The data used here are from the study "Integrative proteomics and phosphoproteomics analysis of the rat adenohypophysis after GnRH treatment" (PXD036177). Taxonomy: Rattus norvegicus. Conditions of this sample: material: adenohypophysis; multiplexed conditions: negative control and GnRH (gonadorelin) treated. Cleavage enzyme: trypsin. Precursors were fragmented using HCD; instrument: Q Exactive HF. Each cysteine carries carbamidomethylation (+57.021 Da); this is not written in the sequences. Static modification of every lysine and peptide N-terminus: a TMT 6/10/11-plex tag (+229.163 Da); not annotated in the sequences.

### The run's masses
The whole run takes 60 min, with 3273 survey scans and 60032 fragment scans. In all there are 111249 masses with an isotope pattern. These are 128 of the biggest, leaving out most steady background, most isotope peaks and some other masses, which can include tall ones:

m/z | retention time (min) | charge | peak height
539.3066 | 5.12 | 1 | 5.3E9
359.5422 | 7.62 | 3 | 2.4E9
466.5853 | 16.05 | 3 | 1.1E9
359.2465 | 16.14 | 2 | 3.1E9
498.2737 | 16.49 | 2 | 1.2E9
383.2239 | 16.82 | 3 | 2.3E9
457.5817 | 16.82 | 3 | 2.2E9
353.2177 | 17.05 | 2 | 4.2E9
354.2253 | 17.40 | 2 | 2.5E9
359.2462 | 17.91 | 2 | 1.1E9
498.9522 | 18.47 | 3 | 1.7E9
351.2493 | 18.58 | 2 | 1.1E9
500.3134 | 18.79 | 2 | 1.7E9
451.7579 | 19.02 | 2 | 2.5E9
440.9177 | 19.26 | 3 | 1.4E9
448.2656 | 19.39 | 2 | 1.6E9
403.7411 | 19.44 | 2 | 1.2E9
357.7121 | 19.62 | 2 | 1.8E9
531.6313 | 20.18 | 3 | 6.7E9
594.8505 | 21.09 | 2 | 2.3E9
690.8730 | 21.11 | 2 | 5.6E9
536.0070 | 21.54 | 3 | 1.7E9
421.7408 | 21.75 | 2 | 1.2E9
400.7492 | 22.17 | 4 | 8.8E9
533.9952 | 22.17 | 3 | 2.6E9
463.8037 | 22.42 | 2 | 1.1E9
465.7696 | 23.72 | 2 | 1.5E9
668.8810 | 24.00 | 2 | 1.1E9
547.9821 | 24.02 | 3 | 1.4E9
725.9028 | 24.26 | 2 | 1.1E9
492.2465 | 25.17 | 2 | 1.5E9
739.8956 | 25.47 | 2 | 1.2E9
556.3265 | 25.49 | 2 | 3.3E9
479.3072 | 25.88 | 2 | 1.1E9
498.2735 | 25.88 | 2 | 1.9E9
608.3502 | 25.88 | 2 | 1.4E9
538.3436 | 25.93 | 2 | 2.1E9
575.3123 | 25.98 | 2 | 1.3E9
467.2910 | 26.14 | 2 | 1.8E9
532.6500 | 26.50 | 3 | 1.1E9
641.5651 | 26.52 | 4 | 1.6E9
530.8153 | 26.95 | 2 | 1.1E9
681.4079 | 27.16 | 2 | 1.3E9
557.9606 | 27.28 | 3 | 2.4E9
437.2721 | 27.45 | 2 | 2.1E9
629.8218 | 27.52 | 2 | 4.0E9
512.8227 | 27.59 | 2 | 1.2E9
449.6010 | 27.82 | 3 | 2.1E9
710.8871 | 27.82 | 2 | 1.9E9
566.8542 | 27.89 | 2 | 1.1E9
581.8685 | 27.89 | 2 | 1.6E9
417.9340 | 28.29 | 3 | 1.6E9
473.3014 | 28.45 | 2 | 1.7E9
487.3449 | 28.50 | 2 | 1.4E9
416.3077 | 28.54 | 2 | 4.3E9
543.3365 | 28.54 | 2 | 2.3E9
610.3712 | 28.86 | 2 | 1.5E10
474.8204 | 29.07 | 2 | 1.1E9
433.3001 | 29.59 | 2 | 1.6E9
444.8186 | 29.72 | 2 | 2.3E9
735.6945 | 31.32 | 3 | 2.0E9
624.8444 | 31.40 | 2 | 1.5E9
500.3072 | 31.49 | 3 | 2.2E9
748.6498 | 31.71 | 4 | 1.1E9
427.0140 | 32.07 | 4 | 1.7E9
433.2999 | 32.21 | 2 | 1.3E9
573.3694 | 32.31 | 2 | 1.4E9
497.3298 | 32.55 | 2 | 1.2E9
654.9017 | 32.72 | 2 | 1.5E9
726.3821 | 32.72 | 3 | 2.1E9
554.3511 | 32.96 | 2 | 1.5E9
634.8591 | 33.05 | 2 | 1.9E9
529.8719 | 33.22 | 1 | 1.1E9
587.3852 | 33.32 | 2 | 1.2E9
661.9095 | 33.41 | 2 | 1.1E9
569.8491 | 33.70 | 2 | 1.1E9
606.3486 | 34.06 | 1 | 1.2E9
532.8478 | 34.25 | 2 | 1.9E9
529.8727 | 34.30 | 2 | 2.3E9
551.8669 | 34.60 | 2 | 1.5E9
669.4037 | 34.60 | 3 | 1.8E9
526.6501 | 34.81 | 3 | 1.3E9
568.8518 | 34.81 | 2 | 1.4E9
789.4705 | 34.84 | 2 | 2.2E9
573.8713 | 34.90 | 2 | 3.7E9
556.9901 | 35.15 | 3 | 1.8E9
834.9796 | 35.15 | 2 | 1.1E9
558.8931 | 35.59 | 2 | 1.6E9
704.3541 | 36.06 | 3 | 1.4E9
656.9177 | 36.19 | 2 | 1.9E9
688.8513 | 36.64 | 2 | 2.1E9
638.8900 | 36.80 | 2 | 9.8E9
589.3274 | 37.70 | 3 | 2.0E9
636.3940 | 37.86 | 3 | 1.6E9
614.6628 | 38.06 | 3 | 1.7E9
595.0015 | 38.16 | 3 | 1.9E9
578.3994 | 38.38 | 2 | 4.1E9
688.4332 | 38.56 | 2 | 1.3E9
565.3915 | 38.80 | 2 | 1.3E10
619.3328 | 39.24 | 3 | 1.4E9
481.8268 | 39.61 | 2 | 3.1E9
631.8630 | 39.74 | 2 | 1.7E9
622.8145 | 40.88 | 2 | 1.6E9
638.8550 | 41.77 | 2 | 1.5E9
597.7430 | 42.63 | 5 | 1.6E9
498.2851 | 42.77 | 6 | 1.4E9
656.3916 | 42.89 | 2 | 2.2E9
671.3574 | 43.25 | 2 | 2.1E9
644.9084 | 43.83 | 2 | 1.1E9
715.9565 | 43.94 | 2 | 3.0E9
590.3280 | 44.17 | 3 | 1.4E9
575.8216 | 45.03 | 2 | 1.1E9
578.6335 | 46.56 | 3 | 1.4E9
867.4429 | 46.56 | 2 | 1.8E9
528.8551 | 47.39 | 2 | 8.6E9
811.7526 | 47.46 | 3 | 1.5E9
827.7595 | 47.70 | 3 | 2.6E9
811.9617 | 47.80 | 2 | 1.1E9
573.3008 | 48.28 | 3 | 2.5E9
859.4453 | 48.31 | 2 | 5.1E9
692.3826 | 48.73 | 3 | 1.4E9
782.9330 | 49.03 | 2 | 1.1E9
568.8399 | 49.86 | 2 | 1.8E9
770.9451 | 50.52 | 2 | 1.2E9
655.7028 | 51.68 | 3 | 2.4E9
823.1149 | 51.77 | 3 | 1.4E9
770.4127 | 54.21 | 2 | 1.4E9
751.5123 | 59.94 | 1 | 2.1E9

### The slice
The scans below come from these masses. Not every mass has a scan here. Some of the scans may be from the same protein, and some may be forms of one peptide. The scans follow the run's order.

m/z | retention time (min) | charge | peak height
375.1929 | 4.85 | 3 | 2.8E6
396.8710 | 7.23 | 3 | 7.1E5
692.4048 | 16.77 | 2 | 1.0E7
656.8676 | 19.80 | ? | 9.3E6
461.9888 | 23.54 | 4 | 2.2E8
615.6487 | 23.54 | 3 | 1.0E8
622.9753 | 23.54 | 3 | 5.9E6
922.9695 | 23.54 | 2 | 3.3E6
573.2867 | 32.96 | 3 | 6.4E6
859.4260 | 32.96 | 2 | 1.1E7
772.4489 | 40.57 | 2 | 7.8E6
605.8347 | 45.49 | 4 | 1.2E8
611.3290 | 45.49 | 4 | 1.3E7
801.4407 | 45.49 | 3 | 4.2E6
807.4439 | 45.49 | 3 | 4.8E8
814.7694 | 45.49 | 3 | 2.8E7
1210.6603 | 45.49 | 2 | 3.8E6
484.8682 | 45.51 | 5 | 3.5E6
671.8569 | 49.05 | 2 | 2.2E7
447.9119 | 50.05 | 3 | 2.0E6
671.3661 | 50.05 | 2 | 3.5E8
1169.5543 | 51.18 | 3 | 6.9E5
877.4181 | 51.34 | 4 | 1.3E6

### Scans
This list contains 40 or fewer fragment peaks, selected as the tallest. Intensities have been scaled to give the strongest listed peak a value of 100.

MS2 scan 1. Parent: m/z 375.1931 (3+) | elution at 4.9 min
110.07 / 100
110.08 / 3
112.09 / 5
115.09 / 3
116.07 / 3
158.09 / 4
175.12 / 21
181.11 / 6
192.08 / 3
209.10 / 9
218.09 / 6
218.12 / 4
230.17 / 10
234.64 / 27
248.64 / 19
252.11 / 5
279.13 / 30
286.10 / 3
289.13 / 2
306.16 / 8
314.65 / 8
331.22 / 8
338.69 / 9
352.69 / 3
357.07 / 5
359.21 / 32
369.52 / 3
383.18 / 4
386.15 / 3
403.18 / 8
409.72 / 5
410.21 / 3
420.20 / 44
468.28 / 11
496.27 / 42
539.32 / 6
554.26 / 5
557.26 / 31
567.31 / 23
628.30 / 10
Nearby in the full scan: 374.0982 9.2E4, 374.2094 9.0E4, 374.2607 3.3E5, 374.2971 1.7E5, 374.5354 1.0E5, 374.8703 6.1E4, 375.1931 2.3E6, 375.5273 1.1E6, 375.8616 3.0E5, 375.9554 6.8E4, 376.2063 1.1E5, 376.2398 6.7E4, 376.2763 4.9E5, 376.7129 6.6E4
Assignments:
y1 175.12
y2 306.16
y3 420.20
y4 557.26
y4^2 279.13
y5 628.30
y5^2 314.65
y6^2 383.18
b1 359.21
b2 496.27
b2^2 248.64
b3 567.31
b4^2 352.69
y1-NH3 158.09
y2-NH3 289.13
y3-NH3 403.18
a1 331.22
a2 468.28
prec-NH3^3 369.52
int. HA-CO 181.11
int. HA 209.10
int. HN 252.11
immonium H 110.07
immonium R-NH3 112.09
whole tag 230.17
Proposed sequence: EHAHNMR
Estimated confidence: 0.99

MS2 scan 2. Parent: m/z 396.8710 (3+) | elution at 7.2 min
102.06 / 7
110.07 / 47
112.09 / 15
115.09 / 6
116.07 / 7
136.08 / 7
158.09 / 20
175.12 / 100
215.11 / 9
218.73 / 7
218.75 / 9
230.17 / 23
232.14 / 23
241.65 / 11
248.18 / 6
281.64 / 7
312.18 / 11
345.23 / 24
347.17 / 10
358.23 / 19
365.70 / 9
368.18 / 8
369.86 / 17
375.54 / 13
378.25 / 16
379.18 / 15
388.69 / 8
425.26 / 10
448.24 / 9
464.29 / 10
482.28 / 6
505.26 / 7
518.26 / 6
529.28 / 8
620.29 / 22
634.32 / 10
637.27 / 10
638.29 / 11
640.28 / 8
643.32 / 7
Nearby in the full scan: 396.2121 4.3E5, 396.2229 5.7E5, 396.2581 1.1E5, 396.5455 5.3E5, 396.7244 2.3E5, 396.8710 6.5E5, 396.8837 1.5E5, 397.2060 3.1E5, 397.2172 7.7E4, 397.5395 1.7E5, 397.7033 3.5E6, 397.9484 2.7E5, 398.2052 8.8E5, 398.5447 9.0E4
Assignments:
y1 175.12
y2 232.14
y3 345.23
y4 482.28
y4^2 241.65
y1-NH3 158.09
y2-NH3 215.11
b3-CH4SO 529.28
prec-CH4SO^3 375.54
immonium E 102.06
immonium H 110.07
immonium R-NH3 112.09
whole tag 230.17
Proposed sequence: SM[Oxidation]ENHIGR
Estimated confidence: 0.95

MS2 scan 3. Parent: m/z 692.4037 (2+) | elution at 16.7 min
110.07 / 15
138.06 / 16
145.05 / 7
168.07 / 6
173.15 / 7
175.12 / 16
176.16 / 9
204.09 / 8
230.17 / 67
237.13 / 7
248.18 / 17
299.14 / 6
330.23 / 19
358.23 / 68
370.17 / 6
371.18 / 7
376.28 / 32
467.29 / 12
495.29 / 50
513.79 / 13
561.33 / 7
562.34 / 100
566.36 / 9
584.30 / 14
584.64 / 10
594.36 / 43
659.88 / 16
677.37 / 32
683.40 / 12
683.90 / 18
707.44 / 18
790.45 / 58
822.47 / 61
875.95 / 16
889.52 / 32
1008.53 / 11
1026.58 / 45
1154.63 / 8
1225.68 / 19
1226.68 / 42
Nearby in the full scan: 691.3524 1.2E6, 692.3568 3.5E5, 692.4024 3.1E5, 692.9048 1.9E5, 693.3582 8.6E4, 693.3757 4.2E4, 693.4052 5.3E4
Assignments:
y1 376.28
y3 562.34
y4 677.37
y5 790.45
y6 889.52
y7 1026.58
y7^2 513.79
b1 358.23
b2 495.29
b3 594.36
b4 707.44
b5 822.47
b7 1008.53
a1 330.23
a2 467.29
a3 566.36
prec-H2O^2 683.40
prec-NH3^2 683.90
int. HV 237.13
immonium H 110.07
whole tag 230.17
Proposed sequence: QHVIDGEK
Estimated confidence: 0.99

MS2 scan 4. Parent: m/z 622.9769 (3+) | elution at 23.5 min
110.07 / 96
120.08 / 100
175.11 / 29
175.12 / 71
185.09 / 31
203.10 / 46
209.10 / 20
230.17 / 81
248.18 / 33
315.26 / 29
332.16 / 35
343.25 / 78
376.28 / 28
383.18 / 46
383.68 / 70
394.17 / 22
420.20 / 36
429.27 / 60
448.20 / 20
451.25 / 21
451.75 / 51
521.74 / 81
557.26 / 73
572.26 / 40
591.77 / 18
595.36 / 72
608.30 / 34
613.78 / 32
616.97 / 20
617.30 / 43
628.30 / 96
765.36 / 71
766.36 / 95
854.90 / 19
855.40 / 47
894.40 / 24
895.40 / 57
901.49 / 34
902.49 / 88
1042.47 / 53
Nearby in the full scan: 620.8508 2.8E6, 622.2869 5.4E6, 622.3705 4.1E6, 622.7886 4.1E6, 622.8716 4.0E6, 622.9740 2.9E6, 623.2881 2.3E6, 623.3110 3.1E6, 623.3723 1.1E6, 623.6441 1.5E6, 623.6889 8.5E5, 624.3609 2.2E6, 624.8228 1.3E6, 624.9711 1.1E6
Assignments:
y1 175.12
y3 420.20
y4 557.26
y5 628.30
y6 765.36
y6^2 383.18
prec-H2O^3 616.97
prec-NH3^3 617.30
immonium H 110.07
immonium F 120.08
whole tag 230.17
Proposed sequence: TGTITTFEHAHNMR + a sodium ion in place of a proton (+21.982 Da) (site open)
Estimated confidence: 0.40

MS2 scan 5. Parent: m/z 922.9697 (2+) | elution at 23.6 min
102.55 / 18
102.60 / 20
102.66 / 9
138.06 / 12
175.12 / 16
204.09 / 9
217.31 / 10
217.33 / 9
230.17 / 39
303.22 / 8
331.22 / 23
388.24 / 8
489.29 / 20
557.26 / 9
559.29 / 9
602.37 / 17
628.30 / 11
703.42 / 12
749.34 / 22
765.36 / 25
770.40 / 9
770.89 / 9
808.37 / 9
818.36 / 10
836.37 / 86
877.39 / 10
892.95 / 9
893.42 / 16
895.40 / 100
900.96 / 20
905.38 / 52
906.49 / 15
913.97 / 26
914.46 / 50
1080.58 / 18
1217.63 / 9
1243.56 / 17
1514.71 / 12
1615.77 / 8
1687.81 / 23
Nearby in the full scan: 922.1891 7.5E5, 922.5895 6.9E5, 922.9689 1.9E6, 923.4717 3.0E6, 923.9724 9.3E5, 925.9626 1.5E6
Compared with scan 1, the neutral mass is about 721.37 Da heavier. The peaks in common include scan 1's y1, y4 and y5. Moved by the same mass: scan 1's b1 to 1080.58 (b8 here), b2 to 1217.63 (b9 here).
Assignments:
y1 175.12
y4 557.26
y5 628.30
y6 765.36
y10 1243.56
y13 1514.71
b1 331.22
b2 388.24
b3 489.29
b4 602.37
b5 703.42
b8 1080.58
b9 1217.63
b12^2 770.40
a1 303.22
prec-H2O^2 913.97
prec-NH3^2 914.46
whole tag 230.17
Proposed sequence: TGTITTFEHAHNMR
Estimated confidence: 0.99

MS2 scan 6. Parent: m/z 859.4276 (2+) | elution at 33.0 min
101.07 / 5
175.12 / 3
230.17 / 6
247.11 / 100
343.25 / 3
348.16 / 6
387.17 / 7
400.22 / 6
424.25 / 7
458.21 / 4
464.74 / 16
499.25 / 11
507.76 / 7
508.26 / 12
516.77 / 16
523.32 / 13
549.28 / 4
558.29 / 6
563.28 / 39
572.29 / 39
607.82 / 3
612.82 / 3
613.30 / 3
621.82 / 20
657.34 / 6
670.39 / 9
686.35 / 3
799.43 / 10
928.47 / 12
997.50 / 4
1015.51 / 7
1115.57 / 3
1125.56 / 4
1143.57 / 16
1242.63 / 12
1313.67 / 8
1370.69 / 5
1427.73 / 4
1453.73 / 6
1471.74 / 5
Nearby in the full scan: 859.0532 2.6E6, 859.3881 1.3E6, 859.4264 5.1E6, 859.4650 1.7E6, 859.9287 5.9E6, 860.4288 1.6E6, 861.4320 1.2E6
Assignments:
y2 247.11
y3 348.16
b2 424.25
b3 523.32
b4 670.39
b5 799.43
b6 928.47
b7 1015.51
b7^2 508.26
b8 1143.57
b8^2 572.29
b9 1242.63
b9^2 621.82
b10 1313.67
b10^2 657.34
b11 1370.69
b12 1471.74
y4-H2O 387.17
y5-H2O 458.21
b7-H2O 997.50
b7-H2O^2 499.25
b8-H2O 1125.56
b8-H2O^2 563.28
b9-H2O^2 612.82
b9-NH3^2 613.30
b12-H2O 1453.73
a8 1115.57
immonium Q 101.07
whole tag 230.17
Proposed sequence: GHVFEESQVAGTPM
Estimated confidence: 0.99

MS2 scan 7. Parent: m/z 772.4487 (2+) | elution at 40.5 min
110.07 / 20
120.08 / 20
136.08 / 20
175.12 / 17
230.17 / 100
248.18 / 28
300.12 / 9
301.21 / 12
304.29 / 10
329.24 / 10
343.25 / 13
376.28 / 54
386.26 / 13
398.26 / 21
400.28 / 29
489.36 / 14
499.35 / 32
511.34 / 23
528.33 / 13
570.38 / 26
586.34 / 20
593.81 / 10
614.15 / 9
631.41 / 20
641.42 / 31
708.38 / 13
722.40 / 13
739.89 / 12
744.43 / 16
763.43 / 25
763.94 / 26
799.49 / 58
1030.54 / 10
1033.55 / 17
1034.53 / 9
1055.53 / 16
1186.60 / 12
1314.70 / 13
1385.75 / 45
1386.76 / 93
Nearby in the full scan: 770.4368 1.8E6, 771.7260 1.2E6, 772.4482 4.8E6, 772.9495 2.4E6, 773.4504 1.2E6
Assignments:
y1 376.28
y2 489.36
b2 386.26
b7 1055.53
prec-H2O^2 763.43
prec-NH3^2 763.94
immonium Y 136.08
whole tag 230.17
Proposed sequence: GVQYLNEIK, carrying a sodium ion in place of a proton (+21.982 Da) at an undetermined site
Estimated confidence: 0.40

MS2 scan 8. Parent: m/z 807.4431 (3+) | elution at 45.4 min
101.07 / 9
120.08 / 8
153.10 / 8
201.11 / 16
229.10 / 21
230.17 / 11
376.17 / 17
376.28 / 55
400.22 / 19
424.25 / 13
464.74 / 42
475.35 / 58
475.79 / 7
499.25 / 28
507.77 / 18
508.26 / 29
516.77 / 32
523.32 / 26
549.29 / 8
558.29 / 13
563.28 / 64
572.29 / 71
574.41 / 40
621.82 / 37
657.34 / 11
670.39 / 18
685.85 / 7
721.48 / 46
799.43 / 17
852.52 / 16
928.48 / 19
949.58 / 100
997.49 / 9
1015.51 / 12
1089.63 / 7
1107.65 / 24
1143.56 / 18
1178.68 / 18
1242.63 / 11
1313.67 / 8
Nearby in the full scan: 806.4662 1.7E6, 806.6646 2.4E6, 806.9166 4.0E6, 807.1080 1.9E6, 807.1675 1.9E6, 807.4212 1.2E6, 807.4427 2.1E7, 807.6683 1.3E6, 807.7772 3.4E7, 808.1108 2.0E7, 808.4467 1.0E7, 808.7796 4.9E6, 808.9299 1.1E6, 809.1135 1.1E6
Relative to scan 6, the neutral mass is about 702.47 Da heavier. Recurring here: that scan's b7, b7^2, b8, b8^2, b9, b9^2, b10 and b10^2. Moved by the same mass: that scan's y2 to 949.58 (y6 here).
Assignments:
y1 376.28
y2 475.35
y3 574.41
y4 721.48
y5 852.52
y6 949.58
y8 1107.65
y9 1178.68
b2 424.25
b3 523.32
b4 670.39
b5 799.43
b5^2 400.22
b6 928.48
b6^2 464.74
b7 1015.51
b7^2 508.26
b8 1143.56
b8^2 572.29
b9 1242.63
b9^2 621.82
b10 1313.67
b10^2 657.34
b11^2 685.85
y8-H2O 1089.63
b7-H2O 997.49
b7-H2O^2 499.25
b8-H2O^2 563.28
int. PM-CO 201.11
int. PM 229.10
int. PMF 376.17
immonium Q 101.07
immonium F 120.08
whole tag 230.17
Proposed sequence: GHVFEESQVAGTPMFVVK
Estimated confidence: 0.99

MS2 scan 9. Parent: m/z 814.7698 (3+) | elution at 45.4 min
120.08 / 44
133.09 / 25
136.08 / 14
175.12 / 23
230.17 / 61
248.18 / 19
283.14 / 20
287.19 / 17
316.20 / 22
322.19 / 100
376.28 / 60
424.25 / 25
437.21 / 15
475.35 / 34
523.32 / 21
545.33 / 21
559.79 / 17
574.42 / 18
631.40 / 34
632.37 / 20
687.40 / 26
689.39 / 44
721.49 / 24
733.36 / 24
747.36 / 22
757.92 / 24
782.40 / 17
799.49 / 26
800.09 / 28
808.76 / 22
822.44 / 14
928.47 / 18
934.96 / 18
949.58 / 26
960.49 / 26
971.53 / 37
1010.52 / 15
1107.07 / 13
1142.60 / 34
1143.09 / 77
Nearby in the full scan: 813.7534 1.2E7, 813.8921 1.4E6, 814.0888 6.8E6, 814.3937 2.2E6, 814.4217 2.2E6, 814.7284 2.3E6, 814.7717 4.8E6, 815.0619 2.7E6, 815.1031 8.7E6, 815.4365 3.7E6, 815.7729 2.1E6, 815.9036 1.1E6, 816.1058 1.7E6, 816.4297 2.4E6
Assignments: none made
Proposed sequence: not identified

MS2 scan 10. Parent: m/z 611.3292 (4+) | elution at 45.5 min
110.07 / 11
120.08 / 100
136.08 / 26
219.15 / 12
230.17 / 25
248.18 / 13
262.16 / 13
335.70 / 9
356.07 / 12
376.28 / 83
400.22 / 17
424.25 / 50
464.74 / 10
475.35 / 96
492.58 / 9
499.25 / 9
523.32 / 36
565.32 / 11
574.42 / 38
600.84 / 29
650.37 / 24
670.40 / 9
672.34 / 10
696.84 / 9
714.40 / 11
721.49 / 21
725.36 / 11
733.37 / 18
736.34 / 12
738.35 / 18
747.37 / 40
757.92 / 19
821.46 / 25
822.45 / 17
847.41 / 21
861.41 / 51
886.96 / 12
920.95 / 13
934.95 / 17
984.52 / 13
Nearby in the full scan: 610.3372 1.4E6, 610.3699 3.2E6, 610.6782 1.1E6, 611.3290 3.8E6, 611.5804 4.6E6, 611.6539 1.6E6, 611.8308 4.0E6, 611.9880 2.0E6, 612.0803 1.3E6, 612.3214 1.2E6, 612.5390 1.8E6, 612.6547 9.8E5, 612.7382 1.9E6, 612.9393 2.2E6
Assignments: none made
Proposed sequence: none found

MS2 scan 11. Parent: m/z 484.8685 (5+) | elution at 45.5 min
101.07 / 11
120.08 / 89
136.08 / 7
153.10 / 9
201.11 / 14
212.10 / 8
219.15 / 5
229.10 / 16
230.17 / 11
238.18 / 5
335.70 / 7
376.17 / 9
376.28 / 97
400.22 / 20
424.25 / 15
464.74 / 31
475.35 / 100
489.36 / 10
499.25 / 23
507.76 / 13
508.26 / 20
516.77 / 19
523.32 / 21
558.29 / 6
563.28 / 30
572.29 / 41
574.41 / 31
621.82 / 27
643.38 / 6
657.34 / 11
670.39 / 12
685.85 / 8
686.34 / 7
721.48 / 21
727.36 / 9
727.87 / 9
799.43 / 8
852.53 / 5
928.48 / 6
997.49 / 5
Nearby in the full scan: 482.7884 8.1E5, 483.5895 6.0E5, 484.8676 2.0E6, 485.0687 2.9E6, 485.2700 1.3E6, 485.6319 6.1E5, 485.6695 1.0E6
Same neutral mass as scan 8, in a different charge state and at about the same time. The peaks in common include that scan's b9^2, b10^2, b11^2, y1, y2, y3, y4 and y5.
Assignments:
y1 376.28
y2 475.35
y2^2 238.18
y3 574.41
y4 721.48
y5 852.53
b2 424.25
b3 523.32
b4 670.39
b4^2 335.70
b5 799.43
b5^2 400.22
b6 928.48
b6^2 464.74
b7^2 508.26
b8^2 572.29
b9^2 621.82
b10^2 657.34
b11^2 685.85
b7-H2O 997.49
b7-H2O^2 499.25
b8-H2O^2 563.28
b12-H2O^2 727.36
b12-NH3^2 727.87
int. PM-CO 201.11
int. PM 229.10
int. PMF 376.17
immonium Q 101.07
immonium F 120.08
whole tag 230.17
Proposed sequence: GHVFEESQVAGTPMFVVK
Estimated confidence: 0.99

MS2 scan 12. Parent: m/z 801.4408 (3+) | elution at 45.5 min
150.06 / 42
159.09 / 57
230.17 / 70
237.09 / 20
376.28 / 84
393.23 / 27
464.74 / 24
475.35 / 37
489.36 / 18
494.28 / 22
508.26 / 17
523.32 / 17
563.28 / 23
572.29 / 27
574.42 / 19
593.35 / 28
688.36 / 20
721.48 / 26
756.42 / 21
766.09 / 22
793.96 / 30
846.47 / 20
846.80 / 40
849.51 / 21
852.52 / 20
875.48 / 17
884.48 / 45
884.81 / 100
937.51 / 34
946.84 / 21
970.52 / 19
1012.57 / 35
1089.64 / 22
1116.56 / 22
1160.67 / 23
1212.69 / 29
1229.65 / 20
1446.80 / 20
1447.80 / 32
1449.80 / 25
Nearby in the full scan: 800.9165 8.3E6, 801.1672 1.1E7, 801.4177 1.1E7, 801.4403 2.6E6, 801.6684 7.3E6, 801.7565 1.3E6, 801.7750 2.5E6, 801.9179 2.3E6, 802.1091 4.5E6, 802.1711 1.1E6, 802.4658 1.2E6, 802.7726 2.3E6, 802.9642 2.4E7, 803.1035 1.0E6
Against scan 11, this peptide measures about 18.01 Da lighter. Recurring here: scan 11's b6^2, b7^2, b8^2, y1, y2, y3, y4 and y5.
Assignments:
y1 376.28
y2 475.35
y3 574.42
y4 721.48
y5 852.52
y8 1089.64
y9 1160.67
b3 523.32
b6^2 464.74
b7^2 508.26
b8^2 572.29
b8-H2O^2 563.28
whole tag 230.17
Proposed sequence: GHVFEESQVAGT[Dehydrated]PMFVVK
Estimated confidence: 0.85

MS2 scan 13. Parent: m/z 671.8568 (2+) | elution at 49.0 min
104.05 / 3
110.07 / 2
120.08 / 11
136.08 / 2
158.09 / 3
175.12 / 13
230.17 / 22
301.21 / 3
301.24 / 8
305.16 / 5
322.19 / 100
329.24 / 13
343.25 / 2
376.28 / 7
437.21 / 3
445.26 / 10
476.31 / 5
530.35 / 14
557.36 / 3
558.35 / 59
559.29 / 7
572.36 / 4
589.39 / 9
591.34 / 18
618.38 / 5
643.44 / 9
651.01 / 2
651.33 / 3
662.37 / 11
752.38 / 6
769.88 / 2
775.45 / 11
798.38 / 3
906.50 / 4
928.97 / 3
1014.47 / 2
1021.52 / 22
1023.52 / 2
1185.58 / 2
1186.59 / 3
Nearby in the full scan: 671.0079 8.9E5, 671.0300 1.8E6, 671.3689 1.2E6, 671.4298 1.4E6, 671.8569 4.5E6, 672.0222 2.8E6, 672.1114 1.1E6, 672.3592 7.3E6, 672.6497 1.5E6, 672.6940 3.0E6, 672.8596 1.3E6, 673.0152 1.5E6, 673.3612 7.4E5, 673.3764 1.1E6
Assignments:
y1 175.12
y2 322.19
y3 437.21
y6 752.38
y8 1014.47
b1 329.24
b2 476.31
b3 591.34
b4 662.37
b5 775.45
b6 906.50
b7 1021.52
y1-NH3 158.09
y2-NH3 305.16
a1 301.24
immonium M 104.05
immonium F 120.08
whole tag 230.17
Proposed sequence: VFDAIMN[Deamidated]FR
Estimated confidence: 0.99

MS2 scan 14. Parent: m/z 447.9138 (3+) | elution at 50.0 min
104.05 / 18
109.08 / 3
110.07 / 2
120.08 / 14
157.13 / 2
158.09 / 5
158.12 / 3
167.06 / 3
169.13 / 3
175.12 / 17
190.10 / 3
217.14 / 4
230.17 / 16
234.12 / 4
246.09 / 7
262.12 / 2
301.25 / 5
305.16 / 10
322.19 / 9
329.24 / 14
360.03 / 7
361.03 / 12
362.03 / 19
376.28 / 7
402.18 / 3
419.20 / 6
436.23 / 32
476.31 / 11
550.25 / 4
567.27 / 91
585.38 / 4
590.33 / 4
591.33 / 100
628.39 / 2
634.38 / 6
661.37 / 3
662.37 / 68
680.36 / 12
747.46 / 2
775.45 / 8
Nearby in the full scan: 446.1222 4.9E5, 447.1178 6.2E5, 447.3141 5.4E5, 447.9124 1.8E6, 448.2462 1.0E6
Compared with scan 13, this peptide measures about 0.98 Da lighter. The peaks in common include that scan's b1, b2, b3, b4, b5, y1 and y2. Shifted by that mass: scan 13's y3 to 436.23.
Assignments:
y1 175.12
y2 322.19
y3 436.23
y4 567.27
y5 680.36
b1 329.24
b2 476.31
b3 591.33
b4 662.37
b5 775.45
y1-NH3 158.09
y2-NH3 305.16
y3-NH3 419.20
y4-NH3 550.25
a1 301.25
a4 634.38
a5 747.46
int. NF-CO 234.12
int. MN 246.09
int. NF 262.12
immonium M 104.05
immonium F 120.08
whole tag 230.17
Proposed sequence: VFDAIMNFR
Estimated confidence: 0.99

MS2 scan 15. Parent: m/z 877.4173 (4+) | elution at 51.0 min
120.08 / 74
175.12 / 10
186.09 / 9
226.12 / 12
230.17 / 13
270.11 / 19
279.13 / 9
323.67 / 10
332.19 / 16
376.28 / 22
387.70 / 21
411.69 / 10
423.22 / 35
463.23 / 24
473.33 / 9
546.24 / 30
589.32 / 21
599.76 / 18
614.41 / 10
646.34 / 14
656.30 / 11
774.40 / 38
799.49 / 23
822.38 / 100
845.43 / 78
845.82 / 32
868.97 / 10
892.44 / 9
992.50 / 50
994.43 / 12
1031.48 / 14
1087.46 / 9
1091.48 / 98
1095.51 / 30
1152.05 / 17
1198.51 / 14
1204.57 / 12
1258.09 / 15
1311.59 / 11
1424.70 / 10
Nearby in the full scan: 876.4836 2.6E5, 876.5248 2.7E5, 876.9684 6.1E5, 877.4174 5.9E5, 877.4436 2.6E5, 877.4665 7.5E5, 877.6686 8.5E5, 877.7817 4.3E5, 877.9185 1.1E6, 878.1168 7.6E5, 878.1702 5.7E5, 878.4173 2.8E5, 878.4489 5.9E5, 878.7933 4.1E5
Assignments:
y1 175.12
y4 463.23
y7 822.38
y7^2 411.69
y9 994.43
y10 1091.48
y10^2 546.24
y11 1204.57
y21^2 1258.09
b4 589.32
b5 646.34
b6 774.40
b7 845.43
b8 992.50
b16^2 1031.48
b17^2 1095.51
b18^2 1152.05
int. GQ 186.09
int. PQ 226.12
int. PGD 270.11
immonium F 120.08
whole tag 230.17
Proposed sequence: SNTGGQAFPQCVFDHWQILPGDPFDNSSR
Estimated confidence: 0.90

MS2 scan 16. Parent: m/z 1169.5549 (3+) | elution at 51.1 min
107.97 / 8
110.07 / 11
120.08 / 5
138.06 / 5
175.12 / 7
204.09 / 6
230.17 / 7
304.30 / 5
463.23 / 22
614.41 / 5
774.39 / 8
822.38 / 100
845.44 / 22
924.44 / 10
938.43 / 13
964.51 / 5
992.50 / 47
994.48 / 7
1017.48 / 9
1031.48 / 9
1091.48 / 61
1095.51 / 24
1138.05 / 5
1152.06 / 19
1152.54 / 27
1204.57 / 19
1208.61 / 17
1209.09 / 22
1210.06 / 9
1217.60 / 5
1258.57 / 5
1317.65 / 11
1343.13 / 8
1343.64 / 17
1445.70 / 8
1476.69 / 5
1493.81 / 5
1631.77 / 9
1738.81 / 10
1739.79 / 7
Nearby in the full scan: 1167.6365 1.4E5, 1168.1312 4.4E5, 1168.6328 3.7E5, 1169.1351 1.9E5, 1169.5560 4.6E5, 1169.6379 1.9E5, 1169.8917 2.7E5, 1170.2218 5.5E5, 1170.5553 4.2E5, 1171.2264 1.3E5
The same neutral mass as scan 15, in a different charge state and at about the same time. Shared peaks include scan 15's b16^2, b17^2, b18^2, y1, y4, y7, y10 and y11.
Assignments:
y1 175.12
y4 463.23
y7 822.38
y10 1091.48
y11 1204.57
y12 1317.65
y13 1445.70
y14 1631.77
b6 774.39
b7 845.44
b8 992.50
b10 1217.60
b12 1476.69
b14 1738.81
b15^2 938.43
b16^2 1031.48
b17^2 1095.51
b18^2 1152.06
b19^2 1208.61
b22^2 1343.13
a8 964.51
immonium H 110.07
immonium F 120.08
whole tag 230.17
Proposed sequence: SNTGGQAFPQCVFDHWQILPGDPFDNSSR
Estimated confidence: 0.99

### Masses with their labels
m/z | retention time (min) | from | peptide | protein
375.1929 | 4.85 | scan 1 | EHAHNMR | Eef2
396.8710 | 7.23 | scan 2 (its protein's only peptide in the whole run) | SM[Oxidation]ENHIGR | Lrrfip1 (rests on one peptide)
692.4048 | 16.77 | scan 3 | QHVIDGEK | Pa2g4
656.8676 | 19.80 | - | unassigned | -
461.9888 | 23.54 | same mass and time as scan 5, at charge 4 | TGTITTFEHAHNMR | Eef2
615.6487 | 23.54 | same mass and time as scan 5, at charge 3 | TGTITTFEHAHNMR | Eef2
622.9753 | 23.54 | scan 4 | TGTITTFEHAHNMR and a sodium ion in place of a proton (+21.982 Da), position not fixed by the fragments (only a guess) | Eef2, if the peptide is right
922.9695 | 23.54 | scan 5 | TGTITTFEHAHNMR | Eef2
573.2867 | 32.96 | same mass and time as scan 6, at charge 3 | GHVFEESQVAGTPM | Eef2
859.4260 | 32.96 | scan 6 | GHVFEESQVAGTPM | Eef2
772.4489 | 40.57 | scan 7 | GVQYLNEIK, carrying a sodium ion in place of a proton (+21.982 Da) at an undetermined site (only a guess) | Eef2, if the peptide is right
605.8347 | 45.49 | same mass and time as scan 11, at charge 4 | GHVFEESQVAGTPMFVVK | Eef2
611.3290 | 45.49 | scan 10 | unassigned | -
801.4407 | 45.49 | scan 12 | GHVFEESQVAGT[Dehydrated]PMFVVK | Eef2
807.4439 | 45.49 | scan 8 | GHVFEESQVAGTPMFVVK | Eef2
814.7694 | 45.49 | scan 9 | unassigned | -
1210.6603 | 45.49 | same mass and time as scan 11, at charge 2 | GHVFEESQVAGTPMFVVK | Eef2
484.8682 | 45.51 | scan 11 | GHVFEESQVAGTPMFVVK | Eef2
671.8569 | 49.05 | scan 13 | VFDAIMN[Deamidated]FR | Eef2
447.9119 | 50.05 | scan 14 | VFDAIMNFR | Eef2
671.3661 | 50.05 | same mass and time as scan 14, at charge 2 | VFDAIMNFR | Eef2
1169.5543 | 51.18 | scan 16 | SNTGGQAFPQCVFDHWQILPGDPFDNSSR | Eef2
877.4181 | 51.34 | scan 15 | SNTGGQAFPQCVFDHWQILPGDPFDNSSR | Eef2

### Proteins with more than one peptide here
- Scans 1, 5, 6, 8, 11, 12, 13, 14, 15 and 16: 6 peptides of Elongation factor 2 (Eef2, P05197). These scans cover residues 300-308, 482-495, 768-785 and 802-830 of its 858 residues. Scans 4 and 7 may belong here too.